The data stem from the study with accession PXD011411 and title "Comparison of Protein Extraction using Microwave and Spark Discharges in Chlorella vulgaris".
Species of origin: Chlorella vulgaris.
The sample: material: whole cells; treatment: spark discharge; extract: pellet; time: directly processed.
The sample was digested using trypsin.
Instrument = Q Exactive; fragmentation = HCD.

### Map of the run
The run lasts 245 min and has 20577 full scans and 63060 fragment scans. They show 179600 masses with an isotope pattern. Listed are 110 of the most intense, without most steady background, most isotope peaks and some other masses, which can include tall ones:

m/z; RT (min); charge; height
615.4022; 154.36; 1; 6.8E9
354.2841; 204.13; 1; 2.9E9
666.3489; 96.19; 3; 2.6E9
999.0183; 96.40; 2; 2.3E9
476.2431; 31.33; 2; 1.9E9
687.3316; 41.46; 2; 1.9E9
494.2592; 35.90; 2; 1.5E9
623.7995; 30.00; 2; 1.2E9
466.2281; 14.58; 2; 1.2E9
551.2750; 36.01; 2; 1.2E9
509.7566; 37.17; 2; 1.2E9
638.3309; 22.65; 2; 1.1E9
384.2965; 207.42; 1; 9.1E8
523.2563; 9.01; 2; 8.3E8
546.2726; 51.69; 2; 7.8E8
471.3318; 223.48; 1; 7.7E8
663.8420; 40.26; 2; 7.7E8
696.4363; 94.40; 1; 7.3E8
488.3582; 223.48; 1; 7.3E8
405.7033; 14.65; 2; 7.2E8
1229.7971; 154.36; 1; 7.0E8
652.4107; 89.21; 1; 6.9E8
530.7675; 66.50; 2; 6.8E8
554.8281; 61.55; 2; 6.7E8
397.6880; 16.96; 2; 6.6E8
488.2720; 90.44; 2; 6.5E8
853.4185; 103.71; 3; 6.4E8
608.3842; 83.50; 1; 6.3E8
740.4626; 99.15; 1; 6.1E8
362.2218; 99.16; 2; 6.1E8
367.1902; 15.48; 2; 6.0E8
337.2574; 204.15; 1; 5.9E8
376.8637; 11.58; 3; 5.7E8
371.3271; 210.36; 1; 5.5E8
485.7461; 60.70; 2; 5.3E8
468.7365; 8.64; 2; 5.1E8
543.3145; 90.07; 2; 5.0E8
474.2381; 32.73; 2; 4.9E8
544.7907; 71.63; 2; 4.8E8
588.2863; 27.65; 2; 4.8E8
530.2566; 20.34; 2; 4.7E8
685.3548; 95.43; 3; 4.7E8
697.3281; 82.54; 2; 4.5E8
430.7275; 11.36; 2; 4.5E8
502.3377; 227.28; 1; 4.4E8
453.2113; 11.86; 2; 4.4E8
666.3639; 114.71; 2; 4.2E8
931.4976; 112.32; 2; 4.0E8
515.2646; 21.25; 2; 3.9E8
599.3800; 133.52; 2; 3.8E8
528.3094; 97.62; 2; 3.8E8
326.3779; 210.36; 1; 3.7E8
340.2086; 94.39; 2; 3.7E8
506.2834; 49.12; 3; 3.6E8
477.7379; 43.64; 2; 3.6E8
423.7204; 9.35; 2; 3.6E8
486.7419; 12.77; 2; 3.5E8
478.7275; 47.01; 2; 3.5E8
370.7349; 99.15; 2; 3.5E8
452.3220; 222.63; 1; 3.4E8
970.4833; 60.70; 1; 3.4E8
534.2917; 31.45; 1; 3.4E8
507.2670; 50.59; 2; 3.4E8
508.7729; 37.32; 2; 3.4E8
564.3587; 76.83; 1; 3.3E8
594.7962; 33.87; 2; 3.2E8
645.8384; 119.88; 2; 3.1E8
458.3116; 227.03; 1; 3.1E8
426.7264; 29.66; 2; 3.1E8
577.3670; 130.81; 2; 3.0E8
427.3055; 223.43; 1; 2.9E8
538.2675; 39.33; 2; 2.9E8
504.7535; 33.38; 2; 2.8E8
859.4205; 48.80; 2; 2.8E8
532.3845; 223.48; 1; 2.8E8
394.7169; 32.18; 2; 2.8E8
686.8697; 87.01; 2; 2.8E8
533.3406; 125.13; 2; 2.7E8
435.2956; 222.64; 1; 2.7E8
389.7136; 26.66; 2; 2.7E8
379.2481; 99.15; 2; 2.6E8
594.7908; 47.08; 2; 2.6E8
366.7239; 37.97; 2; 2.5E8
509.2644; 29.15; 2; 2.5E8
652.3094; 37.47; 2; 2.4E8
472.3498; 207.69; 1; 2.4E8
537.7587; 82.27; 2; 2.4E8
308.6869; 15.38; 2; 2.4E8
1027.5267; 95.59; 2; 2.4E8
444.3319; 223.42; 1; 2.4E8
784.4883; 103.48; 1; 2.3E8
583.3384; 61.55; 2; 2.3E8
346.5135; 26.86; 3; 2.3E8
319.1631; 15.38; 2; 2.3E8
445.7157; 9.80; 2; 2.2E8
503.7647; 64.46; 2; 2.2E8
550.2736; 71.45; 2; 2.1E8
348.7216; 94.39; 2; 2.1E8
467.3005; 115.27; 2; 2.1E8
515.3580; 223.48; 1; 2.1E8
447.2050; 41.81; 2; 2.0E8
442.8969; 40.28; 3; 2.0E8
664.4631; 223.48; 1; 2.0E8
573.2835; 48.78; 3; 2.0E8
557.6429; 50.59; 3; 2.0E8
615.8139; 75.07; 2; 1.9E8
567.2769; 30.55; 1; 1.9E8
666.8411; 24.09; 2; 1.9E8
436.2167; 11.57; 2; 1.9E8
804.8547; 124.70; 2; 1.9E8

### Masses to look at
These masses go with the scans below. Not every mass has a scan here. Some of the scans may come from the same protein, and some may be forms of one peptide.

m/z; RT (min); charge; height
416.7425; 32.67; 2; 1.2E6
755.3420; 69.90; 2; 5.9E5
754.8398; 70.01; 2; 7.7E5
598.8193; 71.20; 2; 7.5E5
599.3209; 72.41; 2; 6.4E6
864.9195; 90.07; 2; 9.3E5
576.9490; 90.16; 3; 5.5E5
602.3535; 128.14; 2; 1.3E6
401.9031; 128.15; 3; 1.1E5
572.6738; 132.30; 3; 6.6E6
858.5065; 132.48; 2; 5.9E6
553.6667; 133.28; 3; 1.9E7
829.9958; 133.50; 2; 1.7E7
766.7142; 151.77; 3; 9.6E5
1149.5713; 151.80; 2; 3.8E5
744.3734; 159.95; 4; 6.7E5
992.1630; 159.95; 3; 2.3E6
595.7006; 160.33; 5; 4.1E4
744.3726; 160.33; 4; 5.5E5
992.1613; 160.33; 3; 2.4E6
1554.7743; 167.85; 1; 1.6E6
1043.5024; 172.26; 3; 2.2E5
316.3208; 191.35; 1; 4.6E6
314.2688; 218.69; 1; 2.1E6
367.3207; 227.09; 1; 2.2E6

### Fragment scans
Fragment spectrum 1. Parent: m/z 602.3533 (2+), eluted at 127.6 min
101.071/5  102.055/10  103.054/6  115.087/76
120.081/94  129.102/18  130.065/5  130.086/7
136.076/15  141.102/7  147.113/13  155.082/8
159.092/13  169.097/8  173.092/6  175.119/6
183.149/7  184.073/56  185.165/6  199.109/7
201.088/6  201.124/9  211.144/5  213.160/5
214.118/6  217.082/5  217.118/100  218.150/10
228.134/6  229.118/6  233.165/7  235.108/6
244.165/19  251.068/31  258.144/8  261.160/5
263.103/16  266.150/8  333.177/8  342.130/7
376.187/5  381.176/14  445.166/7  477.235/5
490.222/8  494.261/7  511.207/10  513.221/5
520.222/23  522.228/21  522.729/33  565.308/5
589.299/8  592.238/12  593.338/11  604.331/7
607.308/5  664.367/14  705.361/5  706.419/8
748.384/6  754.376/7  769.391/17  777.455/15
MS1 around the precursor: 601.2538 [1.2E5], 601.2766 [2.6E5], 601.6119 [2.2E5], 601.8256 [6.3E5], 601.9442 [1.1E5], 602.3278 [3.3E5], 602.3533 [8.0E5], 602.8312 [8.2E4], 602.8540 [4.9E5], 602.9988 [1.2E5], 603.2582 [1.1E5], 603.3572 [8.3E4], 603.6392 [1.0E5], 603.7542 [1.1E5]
Best match: APPADLVIPIPT, 0.99
Protein: FHA domain-containing protein (D9Q98_004210, A0A9D4TRA3)
Explained peaks:
217.118  y2 +PT
169.097  b2 +AP
266.150  b3 +P
664.367  b7
777.455  b8 +I
102.055  y1-H2O
199.109  y2-H2O
141.102  a2
381.176  int PPAD
494.261  int PPADL

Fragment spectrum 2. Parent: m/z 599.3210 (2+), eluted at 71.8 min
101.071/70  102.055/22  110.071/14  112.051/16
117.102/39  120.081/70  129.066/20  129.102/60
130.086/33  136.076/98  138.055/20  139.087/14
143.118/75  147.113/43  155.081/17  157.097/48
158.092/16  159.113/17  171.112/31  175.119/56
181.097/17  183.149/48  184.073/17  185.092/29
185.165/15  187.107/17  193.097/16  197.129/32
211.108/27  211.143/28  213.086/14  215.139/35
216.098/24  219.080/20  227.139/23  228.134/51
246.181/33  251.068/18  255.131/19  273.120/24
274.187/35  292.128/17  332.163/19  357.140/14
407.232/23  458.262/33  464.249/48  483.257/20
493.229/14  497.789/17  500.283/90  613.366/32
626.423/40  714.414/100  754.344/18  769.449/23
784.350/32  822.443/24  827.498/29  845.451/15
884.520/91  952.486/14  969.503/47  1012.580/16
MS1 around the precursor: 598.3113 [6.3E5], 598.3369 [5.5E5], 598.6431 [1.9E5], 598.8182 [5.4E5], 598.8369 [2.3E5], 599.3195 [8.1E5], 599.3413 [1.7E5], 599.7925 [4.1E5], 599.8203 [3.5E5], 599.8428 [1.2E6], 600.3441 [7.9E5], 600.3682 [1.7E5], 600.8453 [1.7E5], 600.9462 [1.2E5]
Best match: VQFSSALGPYK at M+1, 0.99
Protein: Glutamate dehydrogenase (D9Q98_001794, A0A9D4Z048)
Explained peaks:
147.113  y1 +K
407.232  y3 +PY
464.249  y4 +G
822.443  y8
969.503  y9 +F
228.134  b2 +VQ
129.102  y1-H2O
130.086  y1-NH3
952.486  y9-NH3
211.108  b2-NH3
101.071  imm Q
120.081  imm F
136.076  imm Y

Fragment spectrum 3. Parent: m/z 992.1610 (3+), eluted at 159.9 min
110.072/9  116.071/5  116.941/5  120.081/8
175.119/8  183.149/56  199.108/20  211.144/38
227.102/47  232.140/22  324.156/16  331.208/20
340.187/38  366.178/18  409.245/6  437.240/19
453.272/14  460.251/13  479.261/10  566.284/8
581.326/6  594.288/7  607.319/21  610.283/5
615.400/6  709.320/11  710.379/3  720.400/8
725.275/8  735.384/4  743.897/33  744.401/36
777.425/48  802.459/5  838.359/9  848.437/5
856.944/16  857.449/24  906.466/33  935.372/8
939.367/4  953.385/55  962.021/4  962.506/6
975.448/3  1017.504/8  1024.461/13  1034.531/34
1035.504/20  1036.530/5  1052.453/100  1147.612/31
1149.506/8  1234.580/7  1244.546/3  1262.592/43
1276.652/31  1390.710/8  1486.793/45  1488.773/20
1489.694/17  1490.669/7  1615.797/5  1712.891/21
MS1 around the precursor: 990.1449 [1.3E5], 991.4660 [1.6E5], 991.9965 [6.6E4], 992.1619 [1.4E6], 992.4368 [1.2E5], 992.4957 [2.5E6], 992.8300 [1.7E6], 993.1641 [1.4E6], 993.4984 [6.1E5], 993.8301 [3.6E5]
Best match: LDHLDDEDVPLPEPIELQEGLFEVGR, 0.99
Protein: FHA domain-containing protein (D9Q98_004210, A0A9D4TRA3)
Explained peaks:
175.119  y1 +R
232.140  y2 +G
331.208  y3 +V
460.251  y4 +E
607.319  y5 +F
720.400  y6 +L
777.425  y7 +G
906.466  y8 +E
1034.531  y9 +Q
1147.612  y10 +L
1276.652  y11 +E
1486.793  y13 +PI
743.897  y13 2+
1712.891  y15 +PE
856.944  y15 2+
962.021  y17 2+ +PL
366.178  b3 +LDH
479.261  b4 +L
594.288  b5 +D
709.320  b6 +D
838.359  b7 +E
953.385  b8 +D
1052.453  b9 +V
1149.506  b10 +P
1262.592  b11 +L
1017.504  y9-NH3
735.384  y13-NH3 2+
848.437  y15-NH3 2+
935.372  b8-H2O
1024.461  a9
183.149  int PL-CO
199.108  int PE-CO
211.144  int PL
227.102  int PE
324.156  int PEP
340.187  int LPE
437.240  int PLPE
453.272  int PIEL
566.284  int PEPIE
581.326  int PIELQ
110.072  imm H
120.081  imm F
744.401  y13 2+ isotope
857.449  y15 2+ isotope

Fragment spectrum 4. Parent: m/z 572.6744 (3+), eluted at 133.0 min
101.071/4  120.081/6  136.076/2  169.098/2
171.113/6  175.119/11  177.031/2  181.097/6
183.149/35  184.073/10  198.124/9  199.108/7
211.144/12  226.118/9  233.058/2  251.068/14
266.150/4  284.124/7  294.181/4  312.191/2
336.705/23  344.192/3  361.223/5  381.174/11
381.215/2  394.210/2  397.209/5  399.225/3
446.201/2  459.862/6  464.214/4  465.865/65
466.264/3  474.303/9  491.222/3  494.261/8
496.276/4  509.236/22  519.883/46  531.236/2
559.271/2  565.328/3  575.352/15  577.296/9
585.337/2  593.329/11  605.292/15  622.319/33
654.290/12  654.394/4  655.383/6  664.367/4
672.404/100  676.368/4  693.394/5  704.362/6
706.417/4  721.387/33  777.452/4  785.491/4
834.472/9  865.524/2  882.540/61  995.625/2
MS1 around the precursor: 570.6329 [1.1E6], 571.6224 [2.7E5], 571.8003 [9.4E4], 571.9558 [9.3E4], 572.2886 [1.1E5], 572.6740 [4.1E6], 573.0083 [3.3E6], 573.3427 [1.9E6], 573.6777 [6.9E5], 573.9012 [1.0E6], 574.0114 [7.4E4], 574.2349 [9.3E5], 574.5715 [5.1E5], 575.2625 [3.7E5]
Best match: [Carbamidomethyl]-APPADLVIPIPTISVR, 0.70
Protein: FHA domain-containing protein (D9Q98_004210, A0A9D4TRA3), if the peptide is right
Explained peaks:
175.119  y1 +R
361.223  y3 +SV
474.303  y4 +I
575.352  y5 +T
672.404  y6 +P
336.705  y6 2+
785.491  y7 +I
882.540  y8 +P
995.625  y9 +I
226.118  b2 +[Carbamidomethyl]-AP
394.210  b4 +PA
509.236  b5 +D
622.319  b6 +L
721.387  b7 +V
834.472  b8 +I
344.192  y3-NH3
654.394  y6-H2O
655.383  y6-NH3
491.222  b5-H2O
101.071  a1
198.124  a2
693.394  a7
169.098  int PA
171.113  int PT-CO
181.097  int PT-H2O
183.149  int IP-CO
199.108  int PT
211.144  int IP
266.150  int PPA
284.124  int PAD
294.181  int IPT-H2O
312.191  int IPT
381.174  int PPAD
397.209  int PADL
399.225  int ADLV
494.261  int PPADL
496.276  int PADLV
593.329  int PPADLV

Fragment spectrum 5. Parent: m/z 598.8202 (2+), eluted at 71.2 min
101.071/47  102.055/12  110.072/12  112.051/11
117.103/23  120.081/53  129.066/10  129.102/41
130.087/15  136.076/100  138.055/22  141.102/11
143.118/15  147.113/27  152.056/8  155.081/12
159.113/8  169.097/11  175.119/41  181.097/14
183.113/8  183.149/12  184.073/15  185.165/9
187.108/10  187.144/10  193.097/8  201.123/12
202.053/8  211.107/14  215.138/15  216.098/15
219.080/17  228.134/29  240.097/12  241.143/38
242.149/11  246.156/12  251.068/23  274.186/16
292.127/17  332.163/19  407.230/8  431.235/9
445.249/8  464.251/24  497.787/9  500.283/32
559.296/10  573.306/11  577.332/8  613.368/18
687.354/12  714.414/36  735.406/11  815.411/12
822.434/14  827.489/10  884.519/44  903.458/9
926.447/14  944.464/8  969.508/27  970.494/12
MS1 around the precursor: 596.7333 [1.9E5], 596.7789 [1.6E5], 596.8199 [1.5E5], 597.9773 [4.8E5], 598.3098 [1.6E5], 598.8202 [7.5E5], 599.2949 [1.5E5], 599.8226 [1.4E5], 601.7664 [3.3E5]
Best match: VQFSSALGPYK, 0.99
Protein: Glutamate dehydrogenase (D9Q98_001794, A0A9D4Z048)
Explained peaks:
147.113  y1 +K
407.230  y3 +PY
464.251  y4 +G
577.332  y5 +L
735.406  y7 +SA
822.434  y8 +S
969.508  y9 +F
228.134  b2 +VQ
129.102  y1-H2O
130.087  y1-NH3
211.107  b2-NH3
242.149  int ALG
101.071  imm Q
120.081  imm F
136.076  imm Y

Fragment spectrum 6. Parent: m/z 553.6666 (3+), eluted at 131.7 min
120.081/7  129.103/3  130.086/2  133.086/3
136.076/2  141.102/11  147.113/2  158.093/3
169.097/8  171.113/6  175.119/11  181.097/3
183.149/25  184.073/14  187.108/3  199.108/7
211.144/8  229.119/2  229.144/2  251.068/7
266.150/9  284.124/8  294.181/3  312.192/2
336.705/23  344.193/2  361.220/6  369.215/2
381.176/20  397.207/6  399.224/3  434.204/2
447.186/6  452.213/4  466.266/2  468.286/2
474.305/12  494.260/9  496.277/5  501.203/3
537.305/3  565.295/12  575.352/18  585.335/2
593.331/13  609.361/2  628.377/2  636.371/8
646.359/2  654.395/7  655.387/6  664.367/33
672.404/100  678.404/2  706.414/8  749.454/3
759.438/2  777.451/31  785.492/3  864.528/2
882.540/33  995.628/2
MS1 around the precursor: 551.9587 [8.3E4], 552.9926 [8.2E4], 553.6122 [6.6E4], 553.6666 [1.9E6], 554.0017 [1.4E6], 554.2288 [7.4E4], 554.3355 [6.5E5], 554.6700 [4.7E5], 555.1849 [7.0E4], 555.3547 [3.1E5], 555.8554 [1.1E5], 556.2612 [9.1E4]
Against scan 1, the neutral mass is about 455.29 Da heavier. The peaks in common include that scan's b2, b3, b7 and b8. Moved by the same mass: scan 1's y2 to 672.404 (y6 here).
Best match: APPADLVIPIPTISVR, 0.99
Protein: FHA domain-containing protein (D9Q98_004210, A0A9D4TRA3)
Explained peaks:
175.119  y1 +R
361.220  y3 +SV
474.305  y4 +I
575.352  y5 +T
672.404  y6 +P
336.705  y6 2+
785.492  y7 +I
882.540  y8 +P
995.628  y9 +I
169.097  b2 +AP
266.150  b3 +P
452.213  b5 +AD
565.295  b6 +L
664.367  b7 +V
777.451  b8 +I
158.093  y1-NH3
344.193  y3-NH3
229.144  y4-NH3 2+
654.395  y6-H2O
864.528  y8-H2O
434.204  b5-H2O
646.359  b7-H2O
759.438  b8-H2O
141.102  a2
537.305  a6
636.371  a7
749.454  a8
171.113  int PT-CO
181.097  int PT-H2O
183.149  int IP-CO
187.108  int SV
199.108  int PT
211.144  int IP
229.119  int DL
284.124  int PAD
294.181  int IPT-H2O
312.192  int IPT
381.176  int PPAD
397.207  int PADL
399.224  int ADLV
494.260  int PPADL
496.277  int PADLV
593.331  int PPADLV
609.361  int PADLVI

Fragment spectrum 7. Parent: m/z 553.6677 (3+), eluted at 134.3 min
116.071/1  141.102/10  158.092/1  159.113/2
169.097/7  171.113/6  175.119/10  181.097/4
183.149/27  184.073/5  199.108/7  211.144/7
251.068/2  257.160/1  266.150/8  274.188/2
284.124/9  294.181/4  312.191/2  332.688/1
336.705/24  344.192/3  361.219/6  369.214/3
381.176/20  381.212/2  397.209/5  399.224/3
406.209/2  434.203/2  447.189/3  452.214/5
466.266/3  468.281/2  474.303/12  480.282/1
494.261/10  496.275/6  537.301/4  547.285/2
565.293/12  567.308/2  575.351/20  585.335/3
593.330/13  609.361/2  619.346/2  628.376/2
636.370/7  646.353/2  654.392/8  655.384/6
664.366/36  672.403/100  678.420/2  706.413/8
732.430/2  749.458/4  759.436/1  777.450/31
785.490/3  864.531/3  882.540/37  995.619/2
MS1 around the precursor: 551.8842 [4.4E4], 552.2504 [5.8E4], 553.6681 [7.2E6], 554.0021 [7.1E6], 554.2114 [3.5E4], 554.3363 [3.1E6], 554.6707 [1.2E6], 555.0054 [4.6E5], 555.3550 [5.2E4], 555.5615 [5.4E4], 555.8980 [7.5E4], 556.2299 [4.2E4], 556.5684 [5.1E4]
Same precursor as scan 6, but 3 min later. Shared peaks include scan 6's y3, y4, y5, y6, y6 2+, y7, y8 and y9.
Best match: APPADLVIPIPTISVR, 0.99
Protein: FHA domain-containing protein (D9Q98_004210, A0A9D4TRA3)
Explained peaks:
175.119  y1 +R
274.188  y2 +V
361.219  y3 +S
474.303  y4 +I
575.351  y5 +T
672.403  y6 +P
336.705  y6 2+
785.490  y7 +I
882.540  y8 +P
995.619  y9 +I
169.097  b2 +AP
266.150  b3 +P
452.214  b5 +AD
565.293  b6 +L
664.366  b7 +V
777.450  b8 +I
158.092  y1-NH3
257.160  y2-NH3
344.192  y3-NH3
654.392  y6-H2O
864.531  y8-H2O
434.203  b5-H2O
547.285  b6-H2O
646.353  b7-H2O
759.436  b8-H2O
141.102  a2
537.301  a6
636.370  a7
749.458  a8
171.113  int PT-CO
181.097  int PT-H2O
183.149  int IP-CO
199.108  int PT
211.144  int IP
284.124  int PAD
294.181  int IPT-H2O
312.191  int IPT
381.176  int PPAD
397.209  int PADL
399.224  int ADLV
494.261  int PPADL
496.275  int PADLV
593.330  int PPADLV
609.361  int PADLVI

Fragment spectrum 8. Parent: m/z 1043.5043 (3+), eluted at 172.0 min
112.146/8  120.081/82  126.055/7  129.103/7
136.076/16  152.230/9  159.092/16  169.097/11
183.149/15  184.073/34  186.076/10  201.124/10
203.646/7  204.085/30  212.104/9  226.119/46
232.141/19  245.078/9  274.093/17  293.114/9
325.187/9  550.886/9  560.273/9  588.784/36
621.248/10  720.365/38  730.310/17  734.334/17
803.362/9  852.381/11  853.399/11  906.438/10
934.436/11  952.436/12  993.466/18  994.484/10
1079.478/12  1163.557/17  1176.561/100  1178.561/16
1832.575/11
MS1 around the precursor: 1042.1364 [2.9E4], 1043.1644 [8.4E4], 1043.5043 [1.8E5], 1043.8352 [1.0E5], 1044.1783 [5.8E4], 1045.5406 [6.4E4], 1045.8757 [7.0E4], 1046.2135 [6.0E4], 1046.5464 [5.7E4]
Best match: TDEFGAISILENEAAGSFVPQVYENVDGR at M+1, 0.90
Protein: D-lactate dehydrogenase (cytochrome) (D9Q98_005775, A0A9D4TNC8)
Explained peaks:
232.141  y2 +GR
560.273  y5 +NVD
852.381  y7 +YE
588.784  y10 2+ +PQV
621.248  b6
734.334  b7 +I
934.436  b9 +SI
1176.561  b11 +LE
803.362  b8-H2O
201.124  int IS
226.119  int PQ
245.078  int DE
293.114  int YE
325.187  int VPQ
120.081  imm F
136.076  imm Y

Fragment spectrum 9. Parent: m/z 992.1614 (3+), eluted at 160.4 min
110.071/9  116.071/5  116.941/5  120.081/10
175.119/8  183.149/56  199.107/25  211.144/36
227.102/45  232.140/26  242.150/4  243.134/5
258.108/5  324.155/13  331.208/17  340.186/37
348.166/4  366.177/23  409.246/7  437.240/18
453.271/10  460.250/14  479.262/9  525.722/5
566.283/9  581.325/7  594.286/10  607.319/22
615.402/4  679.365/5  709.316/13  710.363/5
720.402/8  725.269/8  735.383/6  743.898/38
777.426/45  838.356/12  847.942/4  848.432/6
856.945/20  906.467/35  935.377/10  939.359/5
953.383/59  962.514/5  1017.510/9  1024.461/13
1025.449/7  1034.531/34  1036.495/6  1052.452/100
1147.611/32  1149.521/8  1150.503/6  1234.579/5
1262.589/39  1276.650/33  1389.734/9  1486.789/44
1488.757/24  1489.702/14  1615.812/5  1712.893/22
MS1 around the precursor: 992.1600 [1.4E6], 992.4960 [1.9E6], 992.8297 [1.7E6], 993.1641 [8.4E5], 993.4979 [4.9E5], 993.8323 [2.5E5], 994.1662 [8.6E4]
The same precursor as scan 3. The peaks in common include that scan's y8, y9, y10, y11, y13, y13 2+, y15 and y15 2+.
Best match: LDHLDDEDVPLPEPIELQEGLFEVGR, 0.99
Protein: FHA domain-containing protein (D9Q98_004210, A0A9D4TRA3)
Explained peaks:
175.119  y1 +R
232.140  y2 +G
331.208  y3 +V
460.250  y4 +E
607.319  y5 +F
720.402  y6 +L
777.426  y7 +G
906.467  y8 +E
1034.531  y9 +Q
1147.611  y10 +L
1276.650  y11 +E
1389.734  y12 +I
1486.789  y13 +P
743.898  y13 2+
1712.893  y15 +PE
856.945  y15 2+
366.177  b3 +LDH
479.262  b4 +L
594.286  b5 +D
709.316  b6 +D
838.356  b7 +E
953.383  b8 +D
1052.452  b9 +V
1262.589  b11 +PL
735.383  y13-NH3 2+
847.942  y15-H2O 2+
848.432  y15-NH3 2+
348.166  b3-H2O
935.377  b8-H2O
1024.461  a9
183.149  int PL-CO
199.107  int PE-CO
211.144  int PL
227.102  int PE
242.150  int LQ
243.134  int IE
258.108  int QE
324.155  int PEP
340.186  int LPE
437.240  int PLPE
453.271  int PIEL
566.283  int PEPIE
581.325  int PIELQ
679.365  int PEPIEL
110.071  imm H
120.081  imm F

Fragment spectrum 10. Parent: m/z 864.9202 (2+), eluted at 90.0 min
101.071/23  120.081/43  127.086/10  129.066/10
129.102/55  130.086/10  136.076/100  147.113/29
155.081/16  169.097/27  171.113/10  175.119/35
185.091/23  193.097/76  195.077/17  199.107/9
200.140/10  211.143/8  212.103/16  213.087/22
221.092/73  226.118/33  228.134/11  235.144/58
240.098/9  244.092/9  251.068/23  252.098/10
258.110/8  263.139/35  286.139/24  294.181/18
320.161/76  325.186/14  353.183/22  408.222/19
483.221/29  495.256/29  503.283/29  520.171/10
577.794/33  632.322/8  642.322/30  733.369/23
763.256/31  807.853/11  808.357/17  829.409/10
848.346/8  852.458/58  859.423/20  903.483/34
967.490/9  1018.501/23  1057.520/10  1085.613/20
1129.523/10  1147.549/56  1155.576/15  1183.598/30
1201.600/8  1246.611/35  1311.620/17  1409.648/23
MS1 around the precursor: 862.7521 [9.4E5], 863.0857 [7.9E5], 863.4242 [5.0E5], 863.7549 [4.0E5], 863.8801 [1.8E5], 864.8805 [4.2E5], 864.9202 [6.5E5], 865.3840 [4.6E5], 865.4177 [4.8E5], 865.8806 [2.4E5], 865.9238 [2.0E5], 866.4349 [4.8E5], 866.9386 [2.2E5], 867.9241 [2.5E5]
Best match: GYVYVEDGLTEDQLK, 0.99
Protein: Glutamate dehydrogenase (D9Q98_001794, A0A9D4Z048)
Explained peaks:
147.113  y1 +K
503.283  y4 +DQL
632.322  y5 +E
733.369  y6 +T
903.483  y8 +GL
1018.501  y9 +D
1147.549  y10 +E
1246.611  y11 +V
221.092  b2 +GY
320.161  b3 +V
483.221  b4 +Y
129.102  y1-H2O
130.086  y1-NH3
1129.523  y10-H2O
808.357  b7-H2O
193.097  a2
286.139  int DGL
101.071  imm Q
136.076  imm Y

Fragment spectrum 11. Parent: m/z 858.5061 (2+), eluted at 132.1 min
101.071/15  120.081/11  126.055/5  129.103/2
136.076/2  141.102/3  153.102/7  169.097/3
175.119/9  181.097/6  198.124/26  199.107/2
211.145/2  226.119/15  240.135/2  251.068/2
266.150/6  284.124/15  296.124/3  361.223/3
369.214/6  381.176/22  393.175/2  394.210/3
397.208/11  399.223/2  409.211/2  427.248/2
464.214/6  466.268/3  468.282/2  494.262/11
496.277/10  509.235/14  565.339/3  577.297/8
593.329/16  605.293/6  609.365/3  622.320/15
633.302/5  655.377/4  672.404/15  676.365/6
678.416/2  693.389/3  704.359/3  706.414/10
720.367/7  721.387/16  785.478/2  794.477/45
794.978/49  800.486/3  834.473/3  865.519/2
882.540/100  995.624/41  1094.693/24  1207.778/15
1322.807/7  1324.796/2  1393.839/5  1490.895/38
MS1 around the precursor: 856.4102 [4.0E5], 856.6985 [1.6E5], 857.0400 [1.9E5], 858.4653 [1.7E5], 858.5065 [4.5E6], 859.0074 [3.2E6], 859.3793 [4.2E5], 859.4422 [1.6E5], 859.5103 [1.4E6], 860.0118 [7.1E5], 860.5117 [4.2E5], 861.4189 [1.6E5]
Compared with scan 7, this peptide measures about 57.02 Da heavier. Shared peaks include that scan's y1, y3, y6, y8 and y9. Moved by the same mass: scan 7's b2 to 226.119, b5 to 509.235, b6 to 622.320, b7 to 721.387, b8 to 834.473.
Best match: [Carbamidomethyl]-APPADLVIPIPTISVR, 0.75
Protein: FHA domain-containing protein (D9Q98_004210, A0A9D4TRA3), if the peptide is right
Explained peaks:
175.119  y1 +R
361.223  y3 +SV
672.404  y6 +PTI
882.540  y8 +PI
995.624  y9 +I
1094.693  y10 +V
1207.778  y11 +L
1322.807  y12 +D
1393.839  y13 +A
1490.895  y14 +P
794.477  y15 2+ +P
226.119  b2 +[Carbamidomethyl]-AP
394.210  b4 +PA
509.235  b5 +D
622.320  b6 +L
721.387  b7 +V
834.473  b8 +I
655.377  y6-NH3
865.519  y8-NH3
101.071  a1
198.124  a2
693.389  a7
141.102  int PA-CO
169.097  int PA
181.097  int PT-H2O
199.107  int PT
211.145  int IP
266.150  int PPA
284.124  int PAD
381.176  int PPAD
397.208  int PADL
399.223  int ADLV
494.262  int PPADL
496.277  int PADLV
593.329  int PPADLV
609.365  int PADLVI
794.978  y15 2+ isotope

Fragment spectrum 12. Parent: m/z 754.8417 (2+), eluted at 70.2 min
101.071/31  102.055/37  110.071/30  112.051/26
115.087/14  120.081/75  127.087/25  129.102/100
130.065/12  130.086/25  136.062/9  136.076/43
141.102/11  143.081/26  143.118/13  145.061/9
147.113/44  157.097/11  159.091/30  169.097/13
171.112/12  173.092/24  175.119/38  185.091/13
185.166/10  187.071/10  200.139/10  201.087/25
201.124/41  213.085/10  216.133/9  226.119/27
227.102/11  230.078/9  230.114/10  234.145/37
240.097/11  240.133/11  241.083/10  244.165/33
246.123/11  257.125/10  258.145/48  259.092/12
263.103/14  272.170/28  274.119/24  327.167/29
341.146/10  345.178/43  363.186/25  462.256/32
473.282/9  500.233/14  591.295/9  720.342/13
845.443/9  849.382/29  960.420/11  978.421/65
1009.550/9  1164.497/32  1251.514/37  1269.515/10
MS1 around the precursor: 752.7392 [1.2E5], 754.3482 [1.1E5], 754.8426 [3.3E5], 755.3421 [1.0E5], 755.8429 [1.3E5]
Best match: SGLSWEEEEVESK, 0.99
Protein: Glutamate dehydrogenase (D9Q98_001794, A0A9D4Z048)
Explained peaks:
147.113  y1 +K
234.145  y2 +S
363.186  y3 +E
462.256  y4 +V
591.295  y5 +E
720.342  y6 +E
849.382  y7 +E
978.421  y8 +E
1164.497  y9 +W
1251.514  y10 +S
145.061  b2 +SG
258.145  b3 +L
345.178  b4 +S
129.102  y1-H2O
130.086  y1-NH3
216.133  y2-H2O
960.420  y8-H2O
240.133  b3-H2O
327.167  b4-H2O
102.055  imm E
159.091  imm W

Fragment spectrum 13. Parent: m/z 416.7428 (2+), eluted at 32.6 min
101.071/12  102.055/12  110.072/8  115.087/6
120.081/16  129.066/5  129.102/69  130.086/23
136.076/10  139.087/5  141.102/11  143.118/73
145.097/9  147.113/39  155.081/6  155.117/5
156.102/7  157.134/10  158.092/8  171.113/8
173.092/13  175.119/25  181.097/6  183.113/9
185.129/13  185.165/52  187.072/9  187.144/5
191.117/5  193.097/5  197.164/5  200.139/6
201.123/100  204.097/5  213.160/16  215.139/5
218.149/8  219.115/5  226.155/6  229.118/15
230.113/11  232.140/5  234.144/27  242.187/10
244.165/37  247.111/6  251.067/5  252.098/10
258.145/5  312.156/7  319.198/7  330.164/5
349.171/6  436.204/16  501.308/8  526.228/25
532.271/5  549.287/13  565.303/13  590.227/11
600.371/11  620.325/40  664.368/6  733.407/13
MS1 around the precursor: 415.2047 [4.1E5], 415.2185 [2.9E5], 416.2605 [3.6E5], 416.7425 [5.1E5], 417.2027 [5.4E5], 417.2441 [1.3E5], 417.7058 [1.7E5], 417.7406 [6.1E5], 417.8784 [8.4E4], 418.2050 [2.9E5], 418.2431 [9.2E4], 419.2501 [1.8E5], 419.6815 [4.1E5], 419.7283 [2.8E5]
Best match: VLALSDSK, 0.99
Protein: Glutamate dehydrogenase (D9Q98_001794, A0A9D4Z048)
Explained peaks:
147.113  y1 +K
234.144  y2 +S
349.171  y3 +D
436.204  y4 +S
549.287  y5 +L
620.325  y6 +A
733.407  y7 +L
213.160  b2 +VL
129.102  y1-H2O
130.086  y1-NH3
185.165  a2

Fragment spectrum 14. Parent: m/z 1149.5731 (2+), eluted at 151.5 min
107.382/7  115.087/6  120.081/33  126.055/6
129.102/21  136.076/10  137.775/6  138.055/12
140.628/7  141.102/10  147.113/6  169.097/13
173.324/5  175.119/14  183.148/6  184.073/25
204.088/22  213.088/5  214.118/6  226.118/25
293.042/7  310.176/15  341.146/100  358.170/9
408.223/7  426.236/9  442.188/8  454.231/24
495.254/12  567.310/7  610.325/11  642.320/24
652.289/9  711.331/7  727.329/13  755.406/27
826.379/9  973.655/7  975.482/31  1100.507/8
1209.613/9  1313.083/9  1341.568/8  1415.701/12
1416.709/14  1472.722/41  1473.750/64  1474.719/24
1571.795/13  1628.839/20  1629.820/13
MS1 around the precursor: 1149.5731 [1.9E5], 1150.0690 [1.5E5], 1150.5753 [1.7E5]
Best match: DTPAGDIGVGPTEIGYLFGQYK, 0.99
Protein: Glutamate dehydrogenase (D9Q98_001794, A0A9D4Z048)
Explained peaks:
147.113  y1 +K
310.176  y2 +Y
495.254  y4 +GQ
642.320  y5 +F
755.406  y6 +L
975.482  y8 +GY
1415.701  y12
1472.722  y13 +G
1571.795  y14 +V
1628.839  y15 +G
442.188  b5
727.329  b8 +DIG
826.379  b9 +V
129.102  y1-H2O
652.289  b7-H2O
214.118  int GVG
226.118  int PAG
341.146  int PAGD
120.081  imm F
136.076  imm Y
1416.709  y12 isotope

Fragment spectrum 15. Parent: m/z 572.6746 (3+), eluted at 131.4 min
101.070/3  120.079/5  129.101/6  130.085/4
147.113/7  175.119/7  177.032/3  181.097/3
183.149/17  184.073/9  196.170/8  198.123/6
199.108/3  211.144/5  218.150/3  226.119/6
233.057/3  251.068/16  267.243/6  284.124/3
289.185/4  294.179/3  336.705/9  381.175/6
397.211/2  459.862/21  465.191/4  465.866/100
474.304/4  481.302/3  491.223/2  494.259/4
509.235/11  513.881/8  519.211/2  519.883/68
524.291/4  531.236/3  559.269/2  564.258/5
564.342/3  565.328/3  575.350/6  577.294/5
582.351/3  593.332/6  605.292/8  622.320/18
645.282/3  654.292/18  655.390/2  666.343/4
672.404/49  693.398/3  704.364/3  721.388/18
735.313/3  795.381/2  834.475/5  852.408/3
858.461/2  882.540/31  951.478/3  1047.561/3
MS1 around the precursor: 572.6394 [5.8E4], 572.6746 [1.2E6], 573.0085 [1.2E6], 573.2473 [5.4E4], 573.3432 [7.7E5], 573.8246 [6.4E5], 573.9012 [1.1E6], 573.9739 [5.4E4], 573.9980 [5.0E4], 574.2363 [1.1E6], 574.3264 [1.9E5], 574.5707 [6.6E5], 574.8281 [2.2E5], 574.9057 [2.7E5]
Compared with scan 7, the neutral mass is about 57.02 Da heavier. Recurring here: that scan's y1, y4, y5, y6, y6 2+ and y8. Shifted by that mass: that scan's b2 to 226.119, b5 to 509.235, b6 to 622.320, b7 to 721.388, b8 to 834.475.
Best match: [Carbamidomethyl]-APPADLVIPIPTISVR, 0.65
Protein: FHA domain-containing protein (D9Q98_004210, A0A9D4TRA3), if the peptide is right
Explained peaks:
175.119  y1 +R
474.304  y4 +ISV
575.350  y5 +T
672.404  y6 +P
336.705  y6 2+
882.540  y8 +PI
226.119  b2 +[Carbamidomethyl]-AP
509.235  b5 +PAD
622.320  b6 +L
721.388  b7 +V
834.475  b8 +I
491.223  b5-H2O
101.070  a1
198.123  a2
693.398  a7
284.124  int PAD
381.175  int PPAD
397.211  int PADL
494.259  int PPADL
593.332  int PPADLV

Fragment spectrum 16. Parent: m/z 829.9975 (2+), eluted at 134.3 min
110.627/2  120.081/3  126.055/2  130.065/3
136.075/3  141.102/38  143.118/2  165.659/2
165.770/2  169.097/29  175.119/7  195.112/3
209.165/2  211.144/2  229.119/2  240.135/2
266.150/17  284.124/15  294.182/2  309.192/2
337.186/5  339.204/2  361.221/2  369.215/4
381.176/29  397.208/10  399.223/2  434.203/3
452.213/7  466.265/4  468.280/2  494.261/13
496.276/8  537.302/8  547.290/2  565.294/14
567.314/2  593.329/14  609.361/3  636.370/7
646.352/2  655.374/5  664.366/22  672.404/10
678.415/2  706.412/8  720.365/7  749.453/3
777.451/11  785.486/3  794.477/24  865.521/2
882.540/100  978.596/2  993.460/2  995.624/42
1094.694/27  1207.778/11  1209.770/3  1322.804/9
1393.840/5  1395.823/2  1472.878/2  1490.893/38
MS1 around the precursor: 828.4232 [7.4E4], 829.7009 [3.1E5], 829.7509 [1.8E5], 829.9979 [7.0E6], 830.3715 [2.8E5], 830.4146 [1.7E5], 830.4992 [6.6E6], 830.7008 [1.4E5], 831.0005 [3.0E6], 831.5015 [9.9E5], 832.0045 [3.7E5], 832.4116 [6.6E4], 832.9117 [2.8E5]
The same neutral mass as scan 7, at another charge and at about the same time. The peaks in common include that scan's b7, b8, y1, y3, y6, y7, y8 and y9.
Best match: APPADLVIPIPTISVR, 0.99
Protein: FHA domain-containing protein (D9Q98_004210, A0A9D4TRA3)
Explained peaks:
175.119  y1 +R
361.221  y3 +SV
672.404  y6 +PTI
785.486  y7 +I
882.540  y8 +P
995.624  y9 +I
1094.694  y10 +V
1207.778  y11 +L
1322.804  y12 +D
1393.840  y13 +A
1490.893  y14 +P
794.477  y15 2+ +P
169.097  b2 +AP
266.150  b3 +P
337.186  b4 +A
452.213  b5 +D
565.294  b6 +L
664.366  b7 +V
777.451  b8 +I
655.374  y6-NH3
865.521  y8-NH3
978.596  y9-NH3
1472.878  y14-H2O
434.203  b5-H2O
547.290  b6-H2O
646.352  b7-H2O
141.102  a2
309.192  a4
537.302  a6
636.370  a7
749.453  a8
195.112  int PP
211.144  int IP
229.119  int DL
284.124  int PAD
381.176  int PPAD
397.208  int PADL
399.223  int ADLV
494.261  int PPADL
496.276  int PADLV
593.329  int PPADLV
609.361  int PADLVI

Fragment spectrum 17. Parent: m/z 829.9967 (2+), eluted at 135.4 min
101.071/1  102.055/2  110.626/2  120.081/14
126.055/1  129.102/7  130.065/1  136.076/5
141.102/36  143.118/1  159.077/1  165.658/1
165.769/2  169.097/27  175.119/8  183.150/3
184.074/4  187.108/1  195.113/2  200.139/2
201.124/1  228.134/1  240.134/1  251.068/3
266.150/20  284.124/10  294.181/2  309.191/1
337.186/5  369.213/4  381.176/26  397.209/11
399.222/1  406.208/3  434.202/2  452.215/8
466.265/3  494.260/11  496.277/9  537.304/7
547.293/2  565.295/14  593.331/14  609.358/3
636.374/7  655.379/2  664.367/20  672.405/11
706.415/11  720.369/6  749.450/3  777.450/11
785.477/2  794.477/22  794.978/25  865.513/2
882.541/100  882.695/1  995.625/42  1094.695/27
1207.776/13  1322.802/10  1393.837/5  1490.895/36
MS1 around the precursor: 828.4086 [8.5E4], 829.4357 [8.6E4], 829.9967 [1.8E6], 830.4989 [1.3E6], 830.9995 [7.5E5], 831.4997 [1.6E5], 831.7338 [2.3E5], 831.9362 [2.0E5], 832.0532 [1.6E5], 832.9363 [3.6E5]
The same neutral mass as scan 6, in a different charge state, but 4 min later. Recurring here: scan 6's b5, b6, b7, b8, y1, y6, y8 and y9.
Best match: APPADLVIPIPTISVR, 0.99
Protein: FHA domain-containing protein (D9Q98_004210, A0A9D4TRA3)
Explained peaks:
175.119  y1 +R
672.405  y6
882.541  y8 +PI
995.625  y9 +I
1094.695  y10 +V
1207.776  y11 +L
1322.802  y12 +D
1393.837  y13 +A
1490.895  y14 +P
794.477  y15 2+ +P
169.097  b2 +AP
266.150  b3 +P
337.186  b4 +A
452.215  b5 +D
565.295  b6 +L
664.367  b7 +V
777.450  b8 +I
655.379  y6-NH3
865.513  y8-NH3
434.202  b5-H2O
141.102  a2
309.191  a4
537.304  a6
636.374  a7
749.450  a8
187.108  int SV
195.113  int PP
201.124  int IS
284.124  int PAD
381.176  int PPAD
397.209  int PADL
399.222  int ADLV
494.260  int PPADL
496.277  int PADLV
593.331  int PPADLV
609.358  int PADLVI
794.978  y15 2+ isotope

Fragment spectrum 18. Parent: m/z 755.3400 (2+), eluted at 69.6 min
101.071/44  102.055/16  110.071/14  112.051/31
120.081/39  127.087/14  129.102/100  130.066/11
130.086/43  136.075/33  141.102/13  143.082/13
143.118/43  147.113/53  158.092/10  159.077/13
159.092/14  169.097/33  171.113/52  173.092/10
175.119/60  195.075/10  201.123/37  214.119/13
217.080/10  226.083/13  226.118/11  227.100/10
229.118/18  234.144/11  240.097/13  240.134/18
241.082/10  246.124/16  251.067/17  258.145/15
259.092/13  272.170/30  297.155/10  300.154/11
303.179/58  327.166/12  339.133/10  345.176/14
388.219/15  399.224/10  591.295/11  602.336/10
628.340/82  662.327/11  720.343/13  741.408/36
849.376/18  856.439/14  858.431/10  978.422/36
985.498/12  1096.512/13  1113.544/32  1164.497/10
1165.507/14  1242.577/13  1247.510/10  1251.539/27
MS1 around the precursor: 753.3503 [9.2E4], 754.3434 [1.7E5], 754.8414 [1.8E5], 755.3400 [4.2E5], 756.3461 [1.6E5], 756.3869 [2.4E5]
Best match: SGLSWEEEEVESK at M+1, 0.99
Protein: Glutamate dehydrogenase (D9Q98_001794, A0A9D4Z048)
Explained peaks:
147.113  y1 +K
234.144  y2 +S
591.295  y5 +EVE
720.343  y6 +E
849.376  y7 +E
978.422  y8 +E
1164.497  y9 +W
1251.539  y10 +S
258.145  b3 +SGL
345.176  b4 +S
129.102  y1-H2O
130.086  y1-NH3
240.134  b3-H2O
327.166  b4-H2O
102.055  imm E
159.092  imm W
1165.507  y9 isotope

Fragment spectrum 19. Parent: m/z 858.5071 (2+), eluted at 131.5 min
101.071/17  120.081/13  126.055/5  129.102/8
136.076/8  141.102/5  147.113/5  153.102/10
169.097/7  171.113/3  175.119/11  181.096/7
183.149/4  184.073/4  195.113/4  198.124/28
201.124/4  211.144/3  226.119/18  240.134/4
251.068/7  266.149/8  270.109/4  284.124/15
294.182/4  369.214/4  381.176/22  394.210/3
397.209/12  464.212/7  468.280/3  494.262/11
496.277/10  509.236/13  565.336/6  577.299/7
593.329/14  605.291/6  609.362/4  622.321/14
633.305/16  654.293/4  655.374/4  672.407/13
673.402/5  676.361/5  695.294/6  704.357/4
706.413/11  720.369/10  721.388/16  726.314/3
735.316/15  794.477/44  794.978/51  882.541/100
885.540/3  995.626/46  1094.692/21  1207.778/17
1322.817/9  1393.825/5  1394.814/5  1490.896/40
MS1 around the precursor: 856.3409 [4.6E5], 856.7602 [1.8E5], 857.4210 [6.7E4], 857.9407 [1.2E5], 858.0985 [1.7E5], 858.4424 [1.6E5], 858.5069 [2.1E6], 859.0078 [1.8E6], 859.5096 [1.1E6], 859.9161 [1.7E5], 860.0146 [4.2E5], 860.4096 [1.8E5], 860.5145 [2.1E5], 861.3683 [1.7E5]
Relative to scan 7, the neutral mass is about 57.02 Da heavier. Recurring here: scan 7's y1, y6, y8 and y9. Shifted by that mass: scan 7's b2 to 226.119, b5 to 509.236, b6 to 622.321, b7 to 721.388.
Best match: [Carbamidomethyl]-APPADLVIPIPTISVR, 0.80
Protein: FHA domain-containing protein (D9Q98_004210, A0A9D4TRA3), if the peptide is right
Explained peaks:
175.119  y1 +R
672.407  y6
882.541  y8 +PI
995.626  y9 +I
1094.692  y10 +V
1207.778  y11 +L
1490.896  y14 +PAD
794.477  y15 2+ +P
226.119  b2 +[Carbamidomethyl]-AP
394.210  b4 +PA
509.236  b5 +D
622.321  b6 +L
721.388  b7 +V
655.374  y6-NH3
101.071  a1
198.124  a2
141.102  int PA-CO
169.097  int PA
183.149  int IP-CO
195.113  int PP
201.124  int IS
211.144  int IP
266.149  int PPA
284.124  int PAD
381.176  int PPAD
397.209  int PADL
494.262  int PPADL
496.277  int PADLV
593.329  int PPADLV
609.362  int PADLVI
794.978  y15 2+ isotope

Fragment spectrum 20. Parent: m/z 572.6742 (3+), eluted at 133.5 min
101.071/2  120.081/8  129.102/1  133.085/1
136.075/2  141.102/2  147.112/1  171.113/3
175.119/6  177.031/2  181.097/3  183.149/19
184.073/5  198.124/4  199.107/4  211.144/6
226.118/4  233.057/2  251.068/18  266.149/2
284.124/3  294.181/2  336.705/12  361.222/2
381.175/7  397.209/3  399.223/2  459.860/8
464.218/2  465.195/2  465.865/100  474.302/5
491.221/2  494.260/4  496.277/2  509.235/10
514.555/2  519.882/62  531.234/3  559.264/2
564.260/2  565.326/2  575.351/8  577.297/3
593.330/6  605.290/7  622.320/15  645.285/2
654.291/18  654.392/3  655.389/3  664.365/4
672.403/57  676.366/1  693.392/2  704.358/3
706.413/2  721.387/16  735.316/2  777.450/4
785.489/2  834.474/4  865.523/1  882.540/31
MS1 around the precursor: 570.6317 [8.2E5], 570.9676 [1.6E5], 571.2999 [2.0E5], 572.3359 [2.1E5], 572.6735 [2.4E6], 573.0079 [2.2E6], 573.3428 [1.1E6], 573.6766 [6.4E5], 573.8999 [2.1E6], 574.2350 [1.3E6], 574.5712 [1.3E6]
Against scan 7, this peptide measures about 57.02 Da heavier. The peaks in common include that scan's y1, y3, y4, y5, y6, y6 2+, y7 and y8. Shifted by that mass: scan 7's b2 to 226.118, b5 to 509.235, b6 to 622.320, b7 to 721.387, b8 to 834.474.
Best match: [Carbamidomethyl]-APPADLVIPIPTISVR, 0.70
Protein: FHA domain-containing protein (D9Q98_004210, A0A9D4TRA3), if the peptide is right
Explained peaks:
175.119  y1 +R
361.222  y3 +SV
474.302  y4 +I
575.351  y5 +T
672.403  y6 +P
336.705  y6 2+
785.489  y7 +I
882.540  y8 +P
226.118  b2 +[Carbamidomethyl]-AP
509.235  b5 +PAD
622.320  b6 +L
721.387  b7 +V
834.474  b8 +I
654.392  y6-H2O
491.221  b5-H2O
101.071  a1
198.124  a2
693.392  a7
266.149  int PPA
284.124  int PAD
381.175  int PPAD
397.209  int PADL
399.223  int ADLV
494.260  int PPADL
496.277  int PADLV
593.330  int PPADLV

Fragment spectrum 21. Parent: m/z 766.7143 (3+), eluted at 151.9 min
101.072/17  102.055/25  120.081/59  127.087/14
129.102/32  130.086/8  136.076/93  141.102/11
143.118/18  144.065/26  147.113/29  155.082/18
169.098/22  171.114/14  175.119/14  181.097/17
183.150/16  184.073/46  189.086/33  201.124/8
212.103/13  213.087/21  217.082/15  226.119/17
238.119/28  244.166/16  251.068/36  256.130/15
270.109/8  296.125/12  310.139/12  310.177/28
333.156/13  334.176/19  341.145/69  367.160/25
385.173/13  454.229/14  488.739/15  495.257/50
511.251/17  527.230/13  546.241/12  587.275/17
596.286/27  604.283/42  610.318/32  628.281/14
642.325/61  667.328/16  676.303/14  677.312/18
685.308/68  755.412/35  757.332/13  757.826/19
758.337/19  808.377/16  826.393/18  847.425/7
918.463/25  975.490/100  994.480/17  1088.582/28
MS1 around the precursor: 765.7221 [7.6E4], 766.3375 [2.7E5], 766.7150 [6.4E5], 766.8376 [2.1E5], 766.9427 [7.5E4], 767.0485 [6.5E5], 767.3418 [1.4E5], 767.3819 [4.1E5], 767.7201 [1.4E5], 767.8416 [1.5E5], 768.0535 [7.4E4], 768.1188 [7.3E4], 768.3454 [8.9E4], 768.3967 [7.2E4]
The same neutral mass as scan 14, at another charge and at about the same time. Shared peaks include scan 14's b9, y1, y2, y4, y5, y6 and y8.
Best match: DTPAGDIGVGPTEIGYLFGQYK, 0.99
Protein: Glutamate dehydrogenase (D9Q98_001794, A0A9D4Z048)
Explained peaks:
147.113  y1 +K
310.177  y2 +Y
495.257  y4 +GQ
642.325  y5 +F
755.412  y6 +L
918.463  y7 +Y
975.490  y8 +G
1088.582  y9 +I
217.082  b2 +DT
385.173  b4 +PA
826.393  b9
129.102  y1-H2O
130.086  y1-NH3
296.125  b3-H2O
367.160  b4-H2O
808.377  b9-H2O
189.086  a2
127.087  int GP-CO
141.102  int PA-CO
143.118  int IG-CO
155.082  int GP
169.098  int PA
171.114  int IG
226.119  int PAG
238.119  int GPT-H2O
256.130  int GPT
333.156  int FGQ
334.176  int IGY
341.145  int PAGD
454.229  int PAGDI
511.251  int PAGDIG
101.072  imm Q
102.055  imm E
120.081  imm F
136.076  imm Y

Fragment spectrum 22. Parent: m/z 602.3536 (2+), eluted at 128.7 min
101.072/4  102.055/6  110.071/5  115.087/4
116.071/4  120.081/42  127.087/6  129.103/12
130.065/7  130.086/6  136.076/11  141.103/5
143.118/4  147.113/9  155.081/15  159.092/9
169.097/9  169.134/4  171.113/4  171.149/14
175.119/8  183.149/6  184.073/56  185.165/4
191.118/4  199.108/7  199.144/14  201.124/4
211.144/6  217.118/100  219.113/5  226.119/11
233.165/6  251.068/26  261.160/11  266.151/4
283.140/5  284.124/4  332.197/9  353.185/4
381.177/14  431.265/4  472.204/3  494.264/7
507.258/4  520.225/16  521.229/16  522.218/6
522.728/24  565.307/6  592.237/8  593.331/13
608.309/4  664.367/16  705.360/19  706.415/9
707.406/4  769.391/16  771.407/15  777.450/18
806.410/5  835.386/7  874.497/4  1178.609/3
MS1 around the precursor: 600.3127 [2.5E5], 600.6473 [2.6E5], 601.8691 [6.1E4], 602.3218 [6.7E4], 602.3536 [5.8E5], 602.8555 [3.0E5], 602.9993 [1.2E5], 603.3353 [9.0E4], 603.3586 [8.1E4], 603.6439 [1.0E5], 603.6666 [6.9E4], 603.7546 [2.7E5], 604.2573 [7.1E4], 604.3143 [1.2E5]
The same precursor as scan 1. Shared peaks include scan 1's b2, b3, b7, b8 and y2.
Best match: APPADLVIPIPT, 0.99
Protein: FHA domain-containing protein (D9Q98_004210, A0A9D4TRA3)
Explained peaks:
217.118  y2 +PT
169.097  b2 +AP
266.151  b3 +P
664.367  b7
777.450  b8 +I
874.497  b9 +P
102.055  y1-H2O
199.108  y2-H2O
141.103  a2
284.124  int PAD
381.177  int PPAD
494.264  int PPADL
593.331  int PPADLV

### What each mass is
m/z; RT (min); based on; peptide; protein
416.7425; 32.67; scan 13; VLALSDSK; Glutamate dehydrogenase (A0A9D4Z048)
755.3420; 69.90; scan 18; SGLSWEEEEVESK at M+1; Glutamate dehydrogenase (A0A9D4Z048)
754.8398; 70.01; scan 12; SGLSWEEEEVESK; Glutamate dehydrogenase (A0A9D4Z048)
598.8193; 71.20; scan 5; VQFSSALGPYK; Glutamate dehydrogenase (A0A9D4Z048)
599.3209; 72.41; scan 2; VQFSSALGPYK at M+1; Glutamate dehydrogenase (A0A9D4Z048)
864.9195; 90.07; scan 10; GYVYVEDGLTEDQLK; Glutamate dehydrogenase (A0A9D4Z048)
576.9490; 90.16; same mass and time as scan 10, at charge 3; GYVYVEDGLTEDQLK; Glutamate dehydrogenase (A0A9D4Z048)
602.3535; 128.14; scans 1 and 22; APPADLVIPIPT; FHA domain-containing protein (A0A9D4TRA3)
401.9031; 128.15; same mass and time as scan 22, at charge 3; APPADLVIPIPT; FHA domain-containing protein (A0A9D4TRA3)
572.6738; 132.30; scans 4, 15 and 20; [Carbamidomethyl]-APPADLVIPIPTISVR (uncertain); FHA domain-containing protein (A0A9D4TRA3), if the peptide is right
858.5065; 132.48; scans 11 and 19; [Carbamidomethyl]-APPADLVIPIPTISVR (uncertain); FHA domain-containing protein (A0A9D4TRA3), if the peptide is right
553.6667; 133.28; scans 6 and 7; APPADLVIPIPTISVR; FHA domain-containing protein (A0A9D4TRA3)
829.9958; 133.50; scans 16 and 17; APPADLVIPIPTISVR; FHA domain-containing protein (A0A9D4TRA3)
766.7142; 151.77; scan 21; DTPAGDIGVGPTEIGYLFGQYK; Glutamate dehydrogenase (A0A9D4Z048)
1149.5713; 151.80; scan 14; DTPAGDIGVGPTEIGYLFGQYK; Glutamate dehydrogenase (A0A9D4Z048)
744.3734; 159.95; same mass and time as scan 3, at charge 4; LDHLDDEDVPLPEPIELQEGLFEVGR; FHA domain-containing protein (A0A9D4TRA3)
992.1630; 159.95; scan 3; LDHLDDEDVPLPEPIELQEGLFEVGR; FHA domain-containing protein (A0A9D4TRA3)
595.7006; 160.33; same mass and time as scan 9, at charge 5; LDHLDDEDVPLPEPIELQEGLFEVGR; FHA domain-containing protein (A0A9D4TRA3)
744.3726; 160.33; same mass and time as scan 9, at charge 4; LDHLDDEDVPLPEPIELQEGLFEVGR; FHA domain-containing protein (A0A9D4TRA3)
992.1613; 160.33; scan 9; LDHLDDEDVPLPEPIELQEGLFEVGR; FHA domain-containing protein (A0A9D4TRA3)
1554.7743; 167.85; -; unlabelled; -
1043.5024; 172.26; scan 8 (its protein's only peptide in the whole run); TDEFGAISILENEAAGSFVPQVYENVDGR at M+1; D-lactate dehydrogenase (cytochrome) (A0A9D4TNC8) (rests on one peptide)
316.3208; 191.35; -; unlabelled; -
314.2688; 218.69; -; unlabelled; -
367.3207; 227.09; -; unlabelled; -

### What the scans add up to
- Scans 1, 3, 6, 7, 9, 16, 17 and 22: 3 peptides of FHA domain-containing protein (D9Q98_004210, A0A9D4TRA3). These scans cover residues 43-84 of its 159 residues. Scans 4, 11, 15, 19 and 20 may belong here too.
- Scans 2, 5, 10, 12, 13, 14, 18 and 21: 5 peptides of Glutamate dehydrogenase (D9Q98_001794, A0A9D4Z048). These scans cover residues 96-106, 177-198, 272-294 and 403-415 of its 460 residues.